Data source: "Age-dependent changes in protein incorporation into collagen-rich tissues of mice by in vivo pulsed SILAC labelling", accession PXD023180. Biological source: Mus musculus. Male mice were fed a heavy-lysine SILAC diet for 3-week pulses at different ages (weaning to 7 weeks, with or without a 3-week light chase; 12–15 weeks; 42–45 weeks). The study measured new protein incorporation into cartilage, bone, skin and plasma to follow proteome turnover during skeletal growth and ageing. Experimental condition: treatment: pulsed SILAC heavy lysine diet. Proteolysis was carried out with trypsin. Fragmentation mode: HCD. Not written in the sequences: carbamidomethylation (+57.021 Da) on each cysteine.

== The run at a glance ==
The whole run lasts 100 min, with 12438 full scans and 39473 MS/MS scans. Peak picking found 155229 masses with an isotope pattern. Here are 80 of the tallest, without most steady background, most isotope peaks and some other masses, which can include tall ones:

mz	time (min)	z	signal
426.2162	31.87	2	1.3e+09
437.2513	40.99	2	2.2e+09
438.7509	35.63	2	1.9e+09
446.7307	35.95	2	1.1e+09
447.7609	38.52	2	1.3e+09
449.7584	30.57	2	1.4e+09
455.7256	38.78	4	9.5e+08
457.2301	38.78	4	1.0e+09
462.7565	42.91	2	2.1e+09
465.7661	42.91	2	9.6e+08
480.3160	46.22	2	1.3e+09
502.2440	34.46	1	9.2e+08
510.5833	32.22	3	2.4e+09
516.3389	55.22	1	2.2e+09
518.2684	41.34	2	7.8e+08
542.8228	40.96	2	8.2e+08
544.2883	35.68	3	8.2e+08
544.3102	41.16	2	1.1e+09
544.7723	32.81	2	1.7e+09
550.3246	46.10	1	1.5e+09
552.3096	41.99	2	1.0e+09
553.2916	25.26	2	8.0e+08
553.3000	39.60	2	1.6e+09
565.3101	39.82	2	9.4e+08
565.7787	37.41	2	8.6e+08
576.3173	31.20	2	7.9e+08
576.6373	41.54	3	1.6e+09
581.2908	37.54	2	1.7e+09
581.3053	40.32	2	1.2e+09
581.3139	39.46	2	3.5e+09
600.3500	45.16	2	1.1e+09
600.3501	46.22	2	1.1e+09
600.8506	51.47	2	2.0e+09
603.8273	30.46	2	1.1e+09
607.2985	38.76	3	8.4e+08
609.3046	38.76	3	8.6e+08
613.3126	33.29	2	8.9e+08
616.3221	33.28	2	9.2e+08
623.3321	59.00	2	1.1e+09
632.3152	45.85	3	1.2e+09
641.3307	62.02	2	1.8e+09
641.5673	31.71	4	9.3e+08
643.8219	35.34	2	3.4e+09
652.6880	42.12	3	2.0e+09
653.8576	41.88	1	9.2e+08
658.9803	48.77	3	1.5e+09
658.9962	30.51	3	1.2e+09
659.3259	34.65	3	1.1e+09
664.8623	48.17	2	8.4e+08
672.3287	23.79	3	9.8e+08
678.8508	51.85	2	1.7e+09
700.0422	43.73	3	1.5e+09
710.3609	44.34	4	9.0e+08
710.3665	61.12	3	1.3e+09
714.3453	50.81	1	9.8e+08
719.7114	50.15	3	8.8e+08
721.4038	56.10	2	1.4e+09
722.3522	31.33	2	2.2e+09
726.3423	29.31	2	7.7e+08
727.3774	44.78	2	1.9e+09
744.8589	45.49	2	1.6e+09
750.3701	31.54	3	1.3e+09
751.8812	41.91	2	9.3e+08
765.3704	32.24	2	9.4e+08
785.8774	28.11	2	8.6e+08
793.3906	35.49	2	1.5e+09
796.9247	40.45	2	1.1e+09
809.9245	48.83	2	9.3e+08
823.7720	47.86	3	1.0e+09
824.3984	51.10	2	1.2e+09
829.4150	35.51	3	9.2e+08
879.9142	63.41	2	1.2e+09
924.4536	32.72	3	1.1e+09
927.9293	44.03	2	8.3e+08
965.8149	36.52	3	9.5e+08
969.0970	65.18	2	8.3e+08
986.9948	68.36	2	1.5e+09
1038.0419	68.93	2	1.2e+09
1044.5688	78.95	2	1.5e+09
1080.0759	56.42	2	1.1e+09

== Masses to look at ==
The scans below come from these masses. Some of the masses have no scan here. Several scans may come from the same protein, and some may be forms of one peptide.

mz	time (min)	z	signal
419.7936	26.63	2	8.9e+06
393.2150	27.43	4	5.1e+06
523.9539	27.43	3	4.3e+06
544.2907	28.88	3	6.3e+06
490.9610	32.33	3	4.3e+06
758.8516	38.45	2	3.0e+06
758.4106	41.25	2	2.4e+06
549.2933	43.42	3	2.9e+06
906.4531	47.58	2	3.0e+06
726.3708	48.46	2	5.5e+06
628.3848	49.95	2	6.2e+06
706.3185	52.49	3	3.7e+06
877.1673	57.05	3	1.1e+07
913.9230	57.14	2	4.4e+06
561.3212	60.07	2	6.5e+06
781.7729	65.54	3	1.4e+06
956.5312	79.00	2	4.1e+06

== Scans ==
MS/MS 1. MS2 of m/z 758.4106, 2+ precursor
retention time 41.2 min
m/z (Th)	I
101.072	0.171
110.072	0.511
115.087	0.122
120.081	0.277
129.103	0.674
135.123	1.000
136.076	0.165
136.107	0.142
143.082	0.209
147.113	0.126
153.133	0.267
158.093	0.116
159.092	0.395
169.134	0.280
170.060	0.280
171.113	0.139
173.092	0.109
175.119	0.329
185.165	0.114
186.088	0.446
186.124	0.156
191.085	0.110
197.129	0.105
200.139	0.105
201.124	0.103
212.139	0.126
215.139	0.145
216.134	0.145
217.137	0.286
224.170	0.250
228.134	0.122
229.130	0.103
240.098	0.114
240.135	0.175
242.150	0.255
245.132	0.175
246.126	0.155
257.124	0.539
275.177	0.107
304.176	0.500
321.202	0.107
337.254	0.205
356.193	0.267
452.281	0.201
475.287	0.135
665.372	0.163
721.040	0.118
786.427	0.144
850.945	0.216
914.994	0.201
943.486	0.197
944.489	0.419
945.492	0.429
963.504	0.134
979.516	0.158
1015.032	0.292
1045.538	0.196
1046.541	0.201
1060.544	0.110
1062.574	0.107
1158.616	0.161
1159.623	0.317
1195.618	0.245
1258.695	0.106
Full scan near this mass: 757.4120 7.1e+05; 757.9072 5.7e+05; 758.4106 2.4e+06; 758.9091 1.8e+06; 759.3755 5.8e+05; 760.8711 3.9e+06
Rank 1: WK(+6)DTDEADLVLAK(+6) (favoured, 70%)
Source protein: Chromobox protein homolog 5 (Cbx5, Q61686), if the peptide is right
Explained peaks: y1-H2O at 135.123; y1-NH3 at 136.107; y1 at 153.133; immonium W at 159.092; y2 at 224.170; b2-NH3 at 304.176; b2 at 321.202; y3 at 337.254; y12^2 at 665.372; y10-H2O at 1062.574; y11 at 1195.618

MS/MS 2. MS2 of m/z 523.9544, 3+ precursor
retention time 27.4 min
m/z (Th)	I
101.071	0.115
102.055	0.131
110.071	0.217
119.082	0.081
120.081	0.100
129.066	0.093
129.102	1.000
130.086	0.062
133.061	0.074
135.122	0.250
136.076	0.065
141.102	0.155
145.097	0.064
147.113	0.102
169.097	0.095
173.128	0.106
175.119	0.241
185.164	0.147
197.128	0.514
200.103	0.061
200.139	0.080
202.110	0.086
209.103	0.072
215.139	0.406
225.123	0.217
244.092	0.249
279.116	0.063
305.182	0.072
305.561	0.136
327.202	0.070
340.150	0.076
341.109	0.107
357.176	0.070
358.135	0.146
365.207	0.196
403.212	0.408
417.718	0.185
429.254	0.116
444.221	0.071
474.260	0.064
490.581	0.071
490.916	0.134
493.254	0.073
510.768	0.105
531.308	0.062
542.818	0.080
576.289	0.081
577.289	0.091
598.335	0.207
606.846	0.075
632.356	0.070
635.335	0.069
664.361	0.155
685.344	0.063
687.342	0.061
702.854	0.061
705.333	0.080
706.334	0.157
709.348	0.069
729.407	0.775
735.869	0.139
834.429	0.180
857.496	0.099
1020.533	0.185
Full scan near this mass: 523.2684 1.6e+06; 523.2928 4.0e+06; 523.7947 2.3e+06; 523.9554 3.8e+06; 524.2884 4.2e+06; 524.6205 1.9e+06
Rank 1: ELDQNLKPTKPMR (secure, 99%)
Source protein: Phosphoglycerate mutase 2 (Pgam2, O70250)
Explained peaks: immonium Q at 101.071; a1 at 102.055; y1 at 175.119; y3^2 at 202.110; a2 at 215.139; b2-H2O at 225.123; internal-KPT at 327.202; b3-H2O at 340.150; internal-LDQ at 357.176; internal-DQN at 358.135; y6^2 at 365.207; y3 at 403.212; y7^2 at 429.254; y4 at 531.308; y9^2 at 542.818; y10-NH3^2 at 598.335; y10^2 at 606.846; y5 at 632.356; y11^2 at 664.361; y6 at 729.407; y7 at 857.496

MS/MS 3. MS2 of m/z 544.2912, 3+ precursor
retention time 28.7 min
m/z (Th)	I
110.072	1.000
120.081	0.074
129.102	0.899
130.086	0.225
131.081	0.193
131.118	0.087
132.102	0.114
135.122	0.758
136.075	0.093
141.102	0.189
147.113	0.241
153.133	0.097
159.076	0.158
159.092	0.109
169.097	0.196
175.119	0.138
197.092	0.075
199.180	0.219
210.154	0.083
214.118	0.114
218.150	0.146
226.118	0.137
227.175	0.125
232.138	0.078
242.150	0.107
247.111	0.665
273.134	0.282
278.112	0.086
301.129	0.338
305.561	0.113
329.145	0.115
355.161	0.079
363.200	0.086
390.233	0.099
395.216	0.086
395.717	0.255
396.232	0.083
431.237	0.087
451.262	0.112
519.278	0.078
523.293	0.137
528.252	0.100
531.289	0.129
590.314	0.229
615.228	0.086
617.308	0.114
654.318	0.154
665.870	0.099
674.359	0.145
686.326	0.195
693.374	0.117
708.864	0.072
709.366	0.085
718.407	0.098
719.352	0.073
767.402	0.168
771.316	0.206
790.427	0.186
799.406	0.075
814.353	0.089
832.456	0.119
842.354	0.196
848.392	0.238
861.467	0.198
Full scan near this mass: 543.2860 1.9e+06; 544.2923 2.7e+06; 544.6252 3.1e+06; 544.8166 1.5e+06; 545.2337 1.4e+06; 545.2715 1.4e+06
Rank 1: HYGGLTGLNKAETAAK (secure, 99%)
Source protein: Phosphoglycerate mutase 2 (Pgam2, O70250) (or a close relative)
Explained peaks: immonium H at 110.072; y1-H2O at 129.102; y1-NH3 at 130.086; immonium Y at 136.075; y1 at 147.113; y2 at 218.150; a2 at 273.134; internal-YGG at 278.112; b2 at 301.129; y4 at 390.233; y5 at 519.278; b5 at 528.252; y6 at 590.314; y14^2 at 665.870; b7 at 686.326; y7 at 718.407; b8 at 799.406; y8 at 832.456

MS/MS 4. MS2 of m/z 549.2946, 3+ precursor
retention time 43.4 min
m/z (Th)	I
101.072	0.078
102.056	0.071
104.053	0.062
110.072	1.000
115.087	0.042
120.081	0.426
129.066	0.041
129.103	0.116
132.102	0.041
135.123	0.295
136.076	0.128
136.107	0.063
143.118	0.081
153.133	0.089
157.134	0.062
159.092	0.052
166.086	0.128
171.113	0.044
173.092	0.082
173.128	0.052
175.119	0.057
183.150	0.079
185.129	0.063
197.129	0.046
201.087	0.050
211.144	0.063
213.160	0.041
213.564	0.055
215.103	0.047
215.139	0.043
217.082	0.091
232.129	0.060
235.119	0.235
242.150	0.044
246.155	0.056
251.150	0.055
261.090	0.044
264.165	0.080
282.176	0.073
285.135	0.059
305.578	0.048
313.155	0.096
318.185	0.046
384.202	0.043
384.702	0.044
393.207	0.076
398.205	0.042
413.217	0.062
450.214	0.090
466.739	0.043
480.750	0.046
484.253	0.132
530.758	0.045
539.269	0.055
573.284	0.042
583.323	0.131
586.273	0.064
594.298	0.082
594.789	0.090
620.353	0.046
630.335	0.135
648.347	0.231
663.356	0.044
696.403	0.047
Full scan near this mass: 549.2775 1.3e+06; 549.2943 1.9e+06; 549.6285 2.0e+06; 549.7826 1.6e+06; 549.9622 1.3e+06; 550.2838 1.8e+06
Rank 1: GLGHQVATDALVAMEK(+6) (secure, 99%)
Source protein: RNA-splicing ligase RtcB homolog (Rtcb, Q99LF4)
Explained peaks: immonium Q at 101.072; immonium E at 102.056; immonium M at 104.053; immonium H at 110.072; y1-H2O at 135.123; y1-NH3 at 136.107; a2 at 143.118; y1 at 153.133; b2 at 171.113; y2-H2O at 264.165; y2 at 282.176; y3 at 413.217; y4 at 484.253; y5 at 583.323; b7 at 663.356; y6 at 696.403

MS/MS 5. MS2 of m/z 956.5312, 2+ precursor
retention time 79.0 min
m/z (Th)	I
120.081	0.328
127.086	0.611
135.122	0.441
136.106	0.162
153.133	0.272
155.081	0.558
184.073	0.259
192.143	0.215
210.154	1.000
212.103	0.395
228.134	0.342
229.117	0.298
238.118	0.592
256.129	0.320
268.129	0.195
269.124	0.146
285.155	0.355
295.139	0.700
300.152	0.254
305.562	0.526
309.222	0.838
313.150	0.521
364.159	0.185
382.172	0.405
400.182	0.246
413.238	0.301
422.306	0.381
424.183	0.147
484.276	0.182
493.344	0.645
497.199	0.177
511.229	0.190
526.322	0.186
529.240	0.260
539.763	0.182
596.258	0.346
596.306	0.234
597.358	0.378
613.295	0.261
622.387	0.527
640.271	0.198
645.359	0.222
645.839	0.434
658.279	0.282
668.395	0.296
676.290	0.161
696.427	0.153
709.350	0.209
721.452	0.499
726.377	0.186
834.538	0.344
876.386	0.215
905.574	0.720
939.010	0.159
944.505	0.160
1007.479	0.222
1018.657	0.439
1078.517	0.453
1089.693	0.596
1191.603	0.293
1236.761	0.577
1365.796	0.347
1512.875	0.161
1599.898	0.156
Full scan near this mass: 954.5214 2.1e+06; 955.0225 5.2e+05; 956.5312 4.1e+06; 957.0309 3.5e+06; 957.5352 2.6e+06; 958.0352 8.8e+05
Rank 1: GPGTSFEFALAIVEALVGK(+6) (secure, 99%)
Source protein: Parkinson disease protein 7 homolog (Park7, Q99LX0)
Explained peaks: immonium F at 120.081; a2 at 127.086; y1-H2O at 135.122; y1-NH3 at 136.106; y1 at 153.133; b2 at 155.081; y2-H2O at 192.143; y2 at 210.154; b3 at 212.103; internal-VE at 229.117; internal-PGT-H2O at 238.118; internal-PGT at 256.129; a4 at 285.155; b4-H2O at 295.139; internal-VEA at 300.152; y3 at 309.222; b4 at 313.150; b5-H2O at 382.172; b5 at 400.182; internal-AIVE at 413.238; y4 at 422.306; internal-FEF at 424.183; y5 at 493.344; b6-H2O at 529.240; y6 at 622.387; b7-H2O at 658.279; b7 at 676.290; y7 at 721.452; y8 at 834.538; b9-H2O at 876.386; y9 at 905.574; b10 at 1007.479; y10 at 1018.657; b11 at 1078.517; y11 at 1089.693; b12 at 1191.603; y12 at 1236.761; y13 at 1365.796; y14 at 1512.875; y15 at 1599.898

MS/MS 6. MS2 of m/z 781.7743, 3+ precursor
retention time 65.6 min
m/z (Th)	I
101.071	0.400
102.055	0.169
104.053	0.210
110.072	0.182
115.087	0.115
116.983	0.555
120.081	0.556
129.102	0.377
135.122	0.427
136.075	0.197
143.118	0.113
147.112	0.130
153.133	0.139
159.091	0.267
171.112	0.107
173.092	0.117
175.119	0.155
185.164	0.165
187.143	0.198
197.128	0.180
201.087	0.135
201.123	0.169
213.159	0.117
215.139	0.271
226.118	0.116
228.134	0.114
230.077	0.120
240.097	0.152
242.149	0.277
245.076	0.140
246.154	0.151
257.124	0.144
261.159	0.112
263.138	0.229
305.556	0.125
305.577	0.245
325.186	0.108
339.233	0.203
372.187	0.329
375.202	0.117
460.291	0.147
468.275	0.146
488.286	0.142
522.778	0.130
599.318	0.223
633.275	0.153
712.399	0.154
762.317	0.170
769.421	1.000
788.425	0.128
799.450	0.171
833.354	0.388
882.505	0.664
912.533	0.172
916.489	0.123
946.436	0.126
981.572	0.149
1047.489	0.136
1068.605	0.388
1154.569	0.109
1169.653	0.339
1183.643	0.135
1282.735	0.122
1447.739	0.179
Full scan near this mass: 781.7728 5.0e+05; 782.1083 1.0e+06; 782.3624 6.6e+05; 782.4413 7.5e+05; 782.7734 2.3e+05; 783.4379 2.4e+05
Rank 1: QK(+6)AQETLQQLTSVLGLMESVK(+6) (secure, 99%)
Source protein: Perilipin-3 (Plin3, Q9DBG5)
Explained peaks: a1 at 101.071; immonium E at 102.055; immonium M at 104.053; y1-H2O at 135.122; y1 at 153.133; b2-NH3 at 246.154; y3 at 339.233; y4 at 468.275; b9-NH3^2 at 522.778; y5 at 599.318; y6 at 712.399; y7 at 769.421; b7-NH3 at 788.425; y8 at 882.505; b8-NH3 at 916.489; y9 at 981.572; y10 at 1068.605; y11 at 1169.653; y12 at 1282.735

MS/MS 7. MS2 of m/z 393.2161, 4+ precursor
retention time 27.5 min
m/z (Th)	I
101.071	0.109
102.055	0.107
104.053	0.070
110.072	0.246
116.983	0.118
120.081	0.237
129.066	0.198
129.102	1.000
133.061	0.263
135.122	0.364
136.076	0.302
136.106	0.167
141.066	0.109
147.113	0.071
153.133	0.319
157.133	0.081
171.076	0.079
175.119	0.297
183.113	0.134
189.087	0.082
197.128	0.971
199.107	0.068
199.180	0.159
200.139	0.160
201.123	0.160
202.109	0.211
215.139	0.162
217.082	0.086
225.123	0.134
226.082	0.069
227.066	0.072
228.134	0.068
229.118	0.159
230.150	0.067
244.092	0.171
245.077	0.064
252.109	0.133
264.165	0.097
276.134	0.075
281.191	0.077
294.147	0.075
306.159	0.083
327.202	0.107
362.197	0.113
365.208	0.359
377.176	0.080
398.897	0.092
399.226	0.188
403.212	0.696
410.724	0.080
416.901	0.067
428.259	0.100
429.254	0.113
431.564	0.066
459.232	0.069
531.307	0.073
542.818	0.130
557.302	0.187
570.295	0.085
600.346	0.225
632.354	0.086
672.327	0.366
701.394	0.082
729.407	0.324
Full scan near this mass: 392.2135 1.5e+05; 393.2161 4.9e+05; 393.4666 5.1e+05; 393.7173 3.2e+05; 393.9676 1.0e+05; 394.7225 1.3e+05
Same neutral mass as scan 2, in a different charge state and at about the same time. Shared peaks include scan 2's y3, y3^2, y4, y5, y6, y6^2, y7^2 and y9^2.
Rank 1: ELDQNLKPTKPMR (secure, 99%)
Source protein: Phosphoglycerate mutase 2 (Pgam2, O70250)
Explained peaks: immonium Q at 101.071; a1 at 102.055; immonium M at 104.053; y1 at 175.119; y3^2 at 202.109; a2 at 215.139; b2-H2O at 225.123; y2 at 306.159; internal-KPT at 327.202; y6^2 at 365.208; y3 at 403.212; y7^2 at 429.254; y4 at 531.307; y9^2 at 542.818; y5 at 632.354; y6 at 729.407

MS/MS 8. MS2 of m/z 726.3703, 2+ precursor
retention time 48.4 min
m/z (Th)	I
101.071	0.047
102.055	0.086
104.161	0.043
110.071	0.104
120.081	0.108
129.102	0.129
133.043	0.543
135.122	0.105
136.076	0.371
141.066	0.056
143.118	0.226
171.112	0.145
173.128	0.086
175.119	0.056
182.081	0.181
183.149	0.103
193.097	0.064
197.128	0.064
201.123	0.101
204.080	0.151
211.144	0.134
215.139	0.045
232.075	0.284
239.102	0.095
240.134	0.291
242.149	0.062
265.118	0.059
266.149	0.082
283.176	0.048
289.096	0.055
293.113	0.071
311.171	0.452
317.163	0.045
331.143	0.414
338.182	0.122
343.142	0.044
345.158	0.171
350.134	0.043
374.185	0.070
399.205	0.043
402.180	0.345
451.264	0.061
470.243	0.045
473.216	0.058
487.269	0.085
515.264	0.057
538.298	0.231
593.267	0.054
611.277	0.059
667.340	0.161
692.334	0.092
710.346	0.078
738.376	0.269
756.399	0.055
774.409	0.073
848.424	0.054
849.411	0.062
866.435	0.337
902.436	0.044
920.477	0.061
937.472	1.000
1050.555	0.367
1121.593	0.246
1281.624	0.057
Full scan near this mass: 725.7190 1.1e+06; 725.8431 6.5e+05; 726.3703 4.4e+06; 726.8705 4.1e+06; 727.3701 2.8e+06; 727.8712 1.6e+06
Rank 1: GLCAIAQAESLRY (secure, 99%)
Source protein: Small ribosomal subunit protein uS3 (Rps3, P62908)
Explained peaks: immonium Q at 101.071; immonium E at 102.055; immonium C(cam) at 133.043; immonium Y at 136.076; a2 at 143.118; b2 at 171.112; internal-SL-CO at 173.128; y1 at 182.081; internal-SL at 201.123; internal-CA-CO at 204.080; internal-CA at 232.075; b3 at 331.143; y2 at 338.182; internal-LCA at 345.158; a4 at 374.185; b4 at 402.180; y3 at 451.264; a5 at 487.269; b5 at 515.264; y4 at 538.298; y5 at 667.340; y6 at 738.376; y7-H2O at 848.424; y7-NH3 at 849.411; y7 at 866.435; y8 at 937.472; y9 at 1050.555; y10 at 1121.593; y11 at 1281.624

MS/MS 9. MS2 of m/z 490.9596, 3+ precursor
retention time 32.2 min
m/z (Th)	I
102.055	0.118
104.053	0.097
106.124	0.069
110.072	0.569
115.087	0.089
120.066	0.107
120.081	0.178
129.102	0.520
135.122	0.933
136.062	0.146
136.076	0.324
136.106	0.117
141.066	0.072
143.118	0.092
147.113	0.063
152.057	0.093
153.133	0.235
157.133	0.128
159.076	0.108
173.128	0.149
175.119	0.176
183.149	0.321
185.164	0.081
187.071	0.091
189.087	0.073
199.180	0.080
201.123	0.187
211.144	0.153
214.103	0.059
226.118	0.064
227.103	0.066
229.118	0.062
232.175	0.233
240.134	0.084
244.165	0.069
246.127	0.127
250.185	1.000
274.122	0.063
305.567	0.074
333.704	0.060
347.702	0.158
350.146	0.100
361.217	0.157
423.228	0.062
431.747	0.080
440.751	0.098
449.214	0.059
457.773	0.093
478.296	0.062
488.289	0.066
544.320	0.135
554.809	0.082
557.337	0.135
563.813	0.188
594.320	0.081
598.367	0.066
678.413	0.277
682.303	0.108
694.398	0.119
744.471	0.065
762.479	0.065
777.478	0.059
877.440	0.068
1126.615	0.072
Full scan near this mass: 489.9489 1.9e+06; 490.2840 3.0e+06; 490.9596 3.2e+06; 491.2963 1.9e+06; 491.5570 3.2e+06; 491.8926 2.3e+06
Rank 1: K(+6)PLPDHVSIVEPK(+6) (secure, 99%)
Source protein: Small ribosomal subunit protein uS3 (Rps3, P62908)
Explained peaks: immonium E at 102.055; immonium H at 110.072; y1-H2O at 135.122; y1-NH3 at 136.106; y1 at 153.133; b2 at 232.175; y2 at 250.185; b6^2 at 347.702; internal-PDH at 350.146; y3-H2O at 361.217; b8-H2O^2 at 431.747; b8^2 at 440.751; internal-PDHV at 449.214; y8^2 at 457.773; y4 at 478.296; b9-H2O^2 at 488.289; y10-H2O^2 at 554.809; b5 at 557.337; y10^2 at 563.813; y6 at 678.413; b6 at 694.398; y7 at 777.478; y10 at 1126.615

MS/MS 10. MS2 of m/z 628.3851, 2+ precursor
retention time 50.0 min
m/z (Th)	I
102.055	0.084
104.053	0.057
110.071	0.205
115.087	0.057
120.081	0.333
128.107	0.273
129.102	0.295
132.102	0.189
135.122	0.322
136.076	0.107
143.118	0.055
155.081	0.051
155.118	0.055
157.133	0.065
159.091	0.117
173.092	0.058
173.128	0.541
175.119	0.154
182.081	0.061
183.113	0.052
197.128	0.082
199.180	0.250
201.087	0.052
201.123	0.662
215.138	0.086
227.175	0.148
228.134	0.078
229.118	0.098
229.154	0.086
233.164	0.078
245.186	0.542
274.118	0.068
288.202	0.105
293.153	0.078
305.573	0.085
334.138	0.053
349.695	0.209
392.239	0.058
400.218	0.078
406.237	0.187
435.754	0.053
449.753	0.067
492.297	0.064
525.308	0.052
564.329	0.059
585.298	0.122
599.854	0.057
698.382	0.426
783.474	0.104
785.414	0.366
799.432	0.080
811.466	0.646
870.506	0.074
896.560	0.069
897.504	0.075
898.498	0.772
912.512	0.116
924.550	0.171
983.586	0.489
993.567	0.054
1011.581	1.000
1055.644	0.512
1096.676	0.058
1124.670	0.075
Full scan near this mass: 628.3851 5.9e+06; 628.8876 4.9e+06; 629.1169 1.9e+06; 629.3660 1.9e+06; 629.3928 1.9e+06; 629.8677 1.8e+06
Rank 1: VTPTRTEIIIL (secure, 99%)
Source protein: Small ribosomal subunit protein uS3 (Rps3, P62908)
Explained peaks: immonium E at 102.055; y1 at 132.102; a2 at 173.128; b2-H2O at 183.113; b2 at 201.123; y2-H2O at 227.175; y2 at 245.186; b8^2 at 449.753; internal-PTRTE at 585.298; internal-PTRTEI at 698.382; b7 at 785.414; a8 at 870.506; b8 at 898.498; a9 at 983.586; b9-H2O at 993.567; b9 at 1011.581; y9 at 1055.644; a10 at 1096.676; b10 at 1124.670

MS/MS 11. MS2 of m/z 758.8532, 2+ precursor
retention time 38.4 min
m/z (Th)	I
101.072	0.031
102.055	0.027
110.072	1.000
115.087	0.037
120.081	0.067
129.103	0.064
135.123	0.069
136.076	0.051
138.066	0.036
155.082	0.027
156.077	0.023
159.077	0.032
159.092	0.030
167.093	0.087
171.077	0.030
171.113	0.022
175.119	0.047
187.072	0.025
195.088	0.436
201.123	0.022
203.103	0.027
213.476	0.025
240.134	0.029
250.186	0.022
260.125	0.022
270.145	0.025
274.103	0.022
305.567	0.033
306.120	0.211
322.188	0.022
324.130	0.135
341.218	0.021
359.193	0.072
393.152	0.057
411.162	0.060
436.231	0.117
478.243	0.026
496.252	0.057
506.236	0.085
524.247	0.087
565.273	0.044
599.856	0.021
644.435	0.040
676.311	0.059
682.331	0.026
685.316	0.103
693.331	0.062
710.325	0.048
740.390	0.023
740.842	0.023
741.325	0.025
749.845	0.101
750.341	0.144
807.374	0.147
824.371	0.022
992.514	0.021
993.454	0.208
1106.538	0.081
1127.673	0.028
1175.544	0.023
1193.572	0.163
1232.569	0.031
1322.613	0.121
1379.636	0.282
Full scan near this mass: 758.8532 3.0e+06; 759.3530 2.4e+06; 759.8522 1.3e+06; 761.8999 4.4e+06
Rank 1: HGESLWNQENRF (secure, 99%)
Source protein: Phosphoglycerate mutase 2 (Pgam2, O70250)
Explained peaks: immonium Q at 101.072; immonium E at 102.055; immonium H at 110.072; immonium F at 120.081; internal-GE-CO at 159.077; immonium W at 159.092; a2 at 167.093; internal-GE at 187.072; b2 at 195.088; internal-SL at 201.123; internal-GES at 274.103; b3-H2O at 306.120; y2 at 322.188; b3 at 324.130; b4-H2O at 393.152; b4 at 411.162; y3 at 436.231; a5 at 496.252; b5-H2O at 506.236; b5 at 524.247; y4 at 565.273; b11^2 at 676.311; a6 at 682.331; y5 at 693.331; b6 at 710.325; precursor-H2O^2 at 749.845; precursor-NH3^2 at 750.341; y6 at 807.374; b7 at 824.371; y7 at 993.454; y8 at 1106.538; y9 at 1193.572; y10 at 1322.613; y11 at 1379.636

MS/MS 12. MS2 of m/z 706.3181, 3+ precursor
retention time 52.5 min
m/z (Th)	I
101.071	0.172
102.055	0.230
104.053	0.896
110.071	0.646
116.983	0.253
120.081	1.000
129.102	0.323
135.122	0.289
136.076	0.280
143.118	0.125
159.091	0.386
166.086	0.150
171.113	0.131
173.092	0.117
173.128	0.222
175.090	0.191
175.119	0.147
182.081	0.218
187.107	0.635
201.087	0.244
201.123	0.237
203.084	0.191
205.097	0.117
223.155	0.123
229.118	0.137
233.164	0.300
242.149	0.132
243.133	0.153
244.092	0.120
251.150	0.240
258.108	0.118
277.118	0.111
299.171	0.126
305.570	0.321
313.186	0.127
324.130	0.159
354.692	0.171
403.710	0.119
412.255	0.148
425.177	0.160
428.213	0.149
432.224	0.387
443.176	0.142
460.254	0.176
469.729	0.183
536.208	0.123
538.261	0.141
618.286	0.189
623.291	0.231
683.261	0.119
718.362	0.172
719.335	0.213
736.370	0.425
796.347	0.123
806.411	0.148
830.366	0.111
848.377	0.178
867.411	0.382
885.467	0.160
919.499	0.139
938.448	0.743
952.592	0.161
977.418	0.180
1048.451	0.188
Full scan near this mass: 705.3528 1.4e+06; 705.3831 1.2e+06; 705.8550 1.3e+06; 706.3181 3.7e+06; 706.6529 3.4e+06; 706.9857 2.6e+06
Rank 1: NVAHNSLMAMAEETGEHLY (secure, 99%)
Source protein: Complement C4-B (C4b, P01029)
Explained peaks: immonium E at 102.055; immonium M at 104.053; immonium H at 110.071; immonium Y at 136.076; y1 at 182.081; internal-GEH at 324.130; internal-TGEH at 425.177; y3 at 432.224; b9^2 at 469.729; y5 at 618.286; b6 at 623.291; b7-H2O at 718.362; y6 at 719.335; b7 at 736.370; y7-H2O at 830.366; y7 at 848.377; b8 at 867.411; b9 at 938.448; y8 at 977.418; y9 at 1048.451

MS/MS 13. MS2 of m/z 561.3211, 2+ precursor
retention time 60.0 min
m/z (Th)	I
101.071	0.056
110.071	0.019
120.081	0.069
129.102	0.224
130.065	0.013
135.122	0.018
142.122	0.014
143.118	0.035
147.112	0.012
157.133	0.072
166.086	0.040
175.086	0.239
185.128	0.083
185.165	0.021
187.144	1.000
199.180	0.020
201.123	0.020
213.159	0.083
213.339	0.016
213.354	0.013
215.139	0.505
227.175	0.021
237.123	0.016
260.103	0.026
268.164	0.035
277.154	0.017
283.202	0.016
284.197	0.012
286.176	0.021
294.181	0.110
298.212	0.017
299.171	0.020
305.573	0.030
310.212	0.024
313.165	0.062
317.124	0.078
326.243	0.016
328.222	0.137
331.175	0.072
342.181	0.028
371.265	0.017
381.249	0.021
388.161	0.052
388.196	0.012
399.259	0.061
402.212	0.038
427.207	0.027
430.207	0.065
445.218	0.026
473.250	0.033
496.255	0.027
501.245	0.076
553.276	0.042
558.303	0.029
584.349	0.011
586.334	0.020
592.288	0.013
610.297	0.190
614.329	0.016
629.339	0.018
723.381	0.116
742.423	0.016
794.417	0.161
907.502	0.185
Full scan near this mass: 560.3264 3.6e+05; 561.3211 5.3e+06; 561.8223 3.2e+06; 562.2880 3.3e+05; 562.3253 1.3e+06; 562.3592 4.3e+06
Rank 1: no reliable match

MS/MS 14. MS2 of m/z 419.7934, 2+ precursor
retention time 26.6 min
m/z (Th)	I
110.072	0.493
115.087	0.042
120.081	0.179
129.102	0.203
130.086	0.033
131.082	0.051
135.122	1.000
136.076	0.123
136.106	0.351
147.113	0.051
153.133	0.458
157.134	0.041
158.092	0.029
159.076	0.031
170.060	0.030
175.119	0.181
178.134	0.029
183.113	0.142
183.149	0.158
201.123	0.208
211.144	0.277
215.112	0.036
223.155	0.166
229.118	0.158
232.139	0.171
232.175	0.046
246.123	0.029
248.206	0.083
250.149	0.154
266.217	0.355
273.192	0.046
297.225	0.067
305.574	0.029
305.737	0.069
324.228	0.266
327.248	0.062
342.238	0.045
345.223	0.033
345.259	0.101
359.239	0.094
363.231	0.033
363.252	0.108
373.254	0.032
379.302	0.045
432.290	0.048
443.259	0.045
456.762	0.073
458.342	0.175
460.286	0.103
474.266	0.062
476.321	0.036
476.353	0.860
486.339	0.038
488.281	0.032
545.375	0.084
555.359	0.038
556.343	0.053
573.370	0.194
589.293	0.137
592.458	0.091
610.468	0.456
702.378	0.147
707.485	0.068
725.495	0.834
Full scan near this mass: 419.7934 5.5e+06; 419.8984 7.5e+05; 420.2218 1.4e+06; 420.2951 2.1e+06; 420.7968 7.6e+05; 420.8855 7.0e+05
Rank 1: IDK(+6)PILK(+6) (secure, 99%)
Source protein: Large ribosomal subunit protein uL2 (Rpl8, P62918)
Explained peaks: y1-H2O at 135.122; y1-NH3 at 136.106; y1 at 153.133; internal-PI-CO at 183.149; a2 at 201.123; internal-PI at 211.144; b2 at 229.118; internal-K(+6)P at 232.175; y2-H2O at 248.206; internal-DK(+6) at 250.149; y2 at 266.217; y5-NH3^2 at 297.225; y5^2 at 305.737; internal-PIL at 324.228; b3-H2O at 345.223; internal-K(+6)PI at 345.259; b3 at 363.231; y6^2 at 363.252; y3 at 379.302; a4 at 432.290; b4-NH3 at 443.259; y4-H2O at 458.342; b4 at 460.286; y4 at 476.353; a5 at 545.375; b5-H2O at 555.359; b5-NH3 at 556.343; b5 at 573.370; y5 at 610.468; y6-H2O at 707.485; y6 at 725.495

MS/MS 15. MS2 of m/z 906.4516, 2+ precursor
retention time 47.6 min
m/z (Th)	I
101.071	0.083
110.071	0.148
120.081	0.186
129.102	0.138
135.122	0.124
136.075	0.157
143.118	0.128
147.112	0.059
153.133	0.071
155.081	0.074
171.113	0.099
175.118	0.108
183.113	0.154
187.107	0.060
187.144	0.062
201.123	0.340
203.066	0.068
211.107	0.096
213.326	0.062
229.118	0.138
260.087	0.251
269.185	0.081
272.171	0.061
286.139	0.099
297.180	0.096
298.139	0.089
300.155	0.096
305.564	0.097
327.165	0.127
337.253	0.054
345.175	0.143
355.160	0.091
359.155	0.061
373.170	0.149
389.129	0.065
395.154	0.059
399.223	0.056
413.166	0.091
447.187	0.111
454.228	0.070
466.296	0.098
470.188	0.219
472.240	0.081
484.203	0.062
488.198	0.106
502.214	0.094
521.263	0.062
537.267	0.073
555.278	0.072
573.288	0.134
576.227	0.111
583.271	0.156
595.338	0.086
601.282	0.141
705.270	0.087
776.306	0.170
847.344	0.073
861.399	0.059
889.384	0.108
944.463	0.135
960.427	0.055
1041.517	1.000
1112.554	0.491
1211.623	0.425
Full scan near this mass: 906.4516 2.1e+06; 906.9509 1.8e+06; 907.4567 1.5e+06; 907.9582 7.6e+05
Rank 1: EVSDGIVAPGYEEEALK(+6) (secure, 99%)
Source protein: Bifunctional purine biosynthesis protein ATIC (Atic, Q9CWJ9)
Explained peaks: y1-H2O at 135.122; immonium Y at 136.075; internal-GI-CO at 143.118; y1 at 153.133; internal-PG at 155.081; internal-GI at 171.113; internal-VS at 187.107; a2 at 201.123; internal-SD at 203.066; b2-H2O at 211.107; b2 at 229.118; internal-SDG at 260.087; internal-DGI at 286.139; b3-H2O at 298.139; y3 at 337.253; internal-VSDG at 359.155; internal-SDGI at 373.170; b4-H2O at 413.166; internal-PGYE at 447.187; y4 at 466.296; b5-H2O at 470.188; b5 at 488.198; y9^2 at 521.263; a6 at 573.288; internal-PGYEE at 576.227; b6-H2O at 583.271; y5 at 595.338; b6 at 601.282; internal-PGYEEE at 705.270; y8 at 944.463; y9 at 1041.517; y10 at 1112.554; y11 at 1211.623

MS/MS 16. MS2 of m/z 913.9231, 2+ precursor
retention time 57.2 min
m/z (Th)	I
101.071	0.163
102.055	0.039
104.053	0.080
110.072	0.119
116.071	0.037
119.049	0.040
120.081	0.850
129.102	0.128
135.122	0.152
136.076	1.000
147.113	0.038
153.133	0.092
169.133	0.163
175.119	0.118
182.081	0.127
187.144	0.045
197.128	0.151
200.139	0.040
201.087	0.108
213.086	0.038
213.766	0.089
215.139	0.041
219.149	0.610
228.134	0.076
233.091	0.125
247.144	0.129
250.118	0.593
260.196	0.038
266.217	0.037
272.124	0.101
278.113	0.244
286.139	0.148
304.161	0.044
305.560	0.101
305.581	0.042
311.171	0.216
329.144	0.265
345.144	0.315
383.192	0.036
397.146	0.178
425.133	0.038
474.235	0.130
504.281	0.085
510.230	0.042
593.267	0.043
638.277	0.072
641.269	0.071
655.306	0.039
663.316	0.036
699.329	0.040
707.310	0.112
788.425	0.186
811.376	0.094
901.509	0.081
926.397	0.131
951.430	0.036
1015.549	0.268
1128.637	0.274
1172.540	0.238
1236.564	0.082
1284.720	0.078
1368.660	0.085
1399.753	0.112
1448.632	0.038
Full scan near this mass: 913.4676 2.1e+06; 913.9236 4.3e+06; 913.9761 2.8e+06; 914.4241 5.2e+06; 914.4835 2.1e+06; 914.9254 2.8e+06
Rank 1: FVDGLMIHSGDPVNYY (favoured, 65%)
Source protein: Small ribosomal subunit protein uS3 (Rps3, P62908), if the peptide is right
Explained peaks: immonium M at 104.053; immonium H at 110.072; immonium F at 120.081; immonium Y at 136.076; y1 at 182.081; a2 at 219.149; b2 at 247.144; internal-VDG at 272.124; internal-DGL at 286.139; internal-PVN at 311.171; y2 at 345.144; internal-HSGD at 397.146; internal-PVNY at 474.235; y5-NH3 at 638.277; y5 at 655.306; b6 at 663.316; b11 at 1172.540; b13 at 1368.660

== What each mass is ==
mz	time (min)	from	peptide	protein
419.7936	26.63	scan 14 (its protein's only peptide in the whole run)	IDK(+6)PILK(+6)	Rpl8 (rests on one peptide)
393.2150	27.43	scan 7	ELDQNLKPTKPMR	Pgam2
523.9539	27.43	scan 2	ELDQNLKPTKPMR	Pgam2
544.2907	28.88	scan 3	HYGGLTGLNKAETAAK	Pgam2 (or a close relative)
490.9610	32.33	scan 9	K(+6)PLPDHVSIVEPK(+6)	Rps3
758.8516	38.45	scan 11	HGESLWNQENRF	Pgam2
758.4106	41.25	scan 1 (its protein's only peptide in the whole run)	WK(+6)DTDEADLVLAK(+6) (uncertain)	Cbx5, if the peptide is right (rests on one peptide)
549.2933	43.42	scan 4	GLGHQVATDALVAMEK(+6)	Rtcb
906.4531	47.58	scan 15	EVSDGIVAPGYEEEALK(+6)	Atic
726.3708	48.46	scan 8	GLCAIAQAESLRY	Rps3
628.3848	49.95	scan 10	VTPTRTEIIIL	Rps3
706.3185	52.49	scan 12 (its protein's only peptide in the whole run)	NVAHNSLMAMAEETGEHLY	C4b (rests on one peptide)
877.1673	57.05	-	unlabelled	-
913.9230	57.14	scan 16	FVDGLMIHSGDPVNYY (uncertain)	Rps3, if the peptide is right
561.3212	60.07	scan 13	unlabelled	-
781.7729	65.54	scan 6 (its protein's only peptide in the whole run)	QK(+6)AQETLQQLTSVLGLMESVK(+6)	Plin3 (rests on one peptide)
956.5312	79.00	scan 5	GPGTSFEFALAIVEALVGK(+6)	Park7

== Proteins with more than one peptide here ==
- Scans 2, 3, 7 and 11: 3 peptides of Phosphoglycerate mutase 2 (Pgam2, O70250). These scans cover residues 11-22, 91-106 and 219-231 of its 253 residues. 1 of the peptides could also come from a close relative.
- Scans 8, 9 and 10: 3 peptides of Small ribosomal subunit protein uS3 (Rps3, P62908). These scans cover residues 41-51, 95-107 and 202-214 of its 243 residues. Scan 16 may belong here too.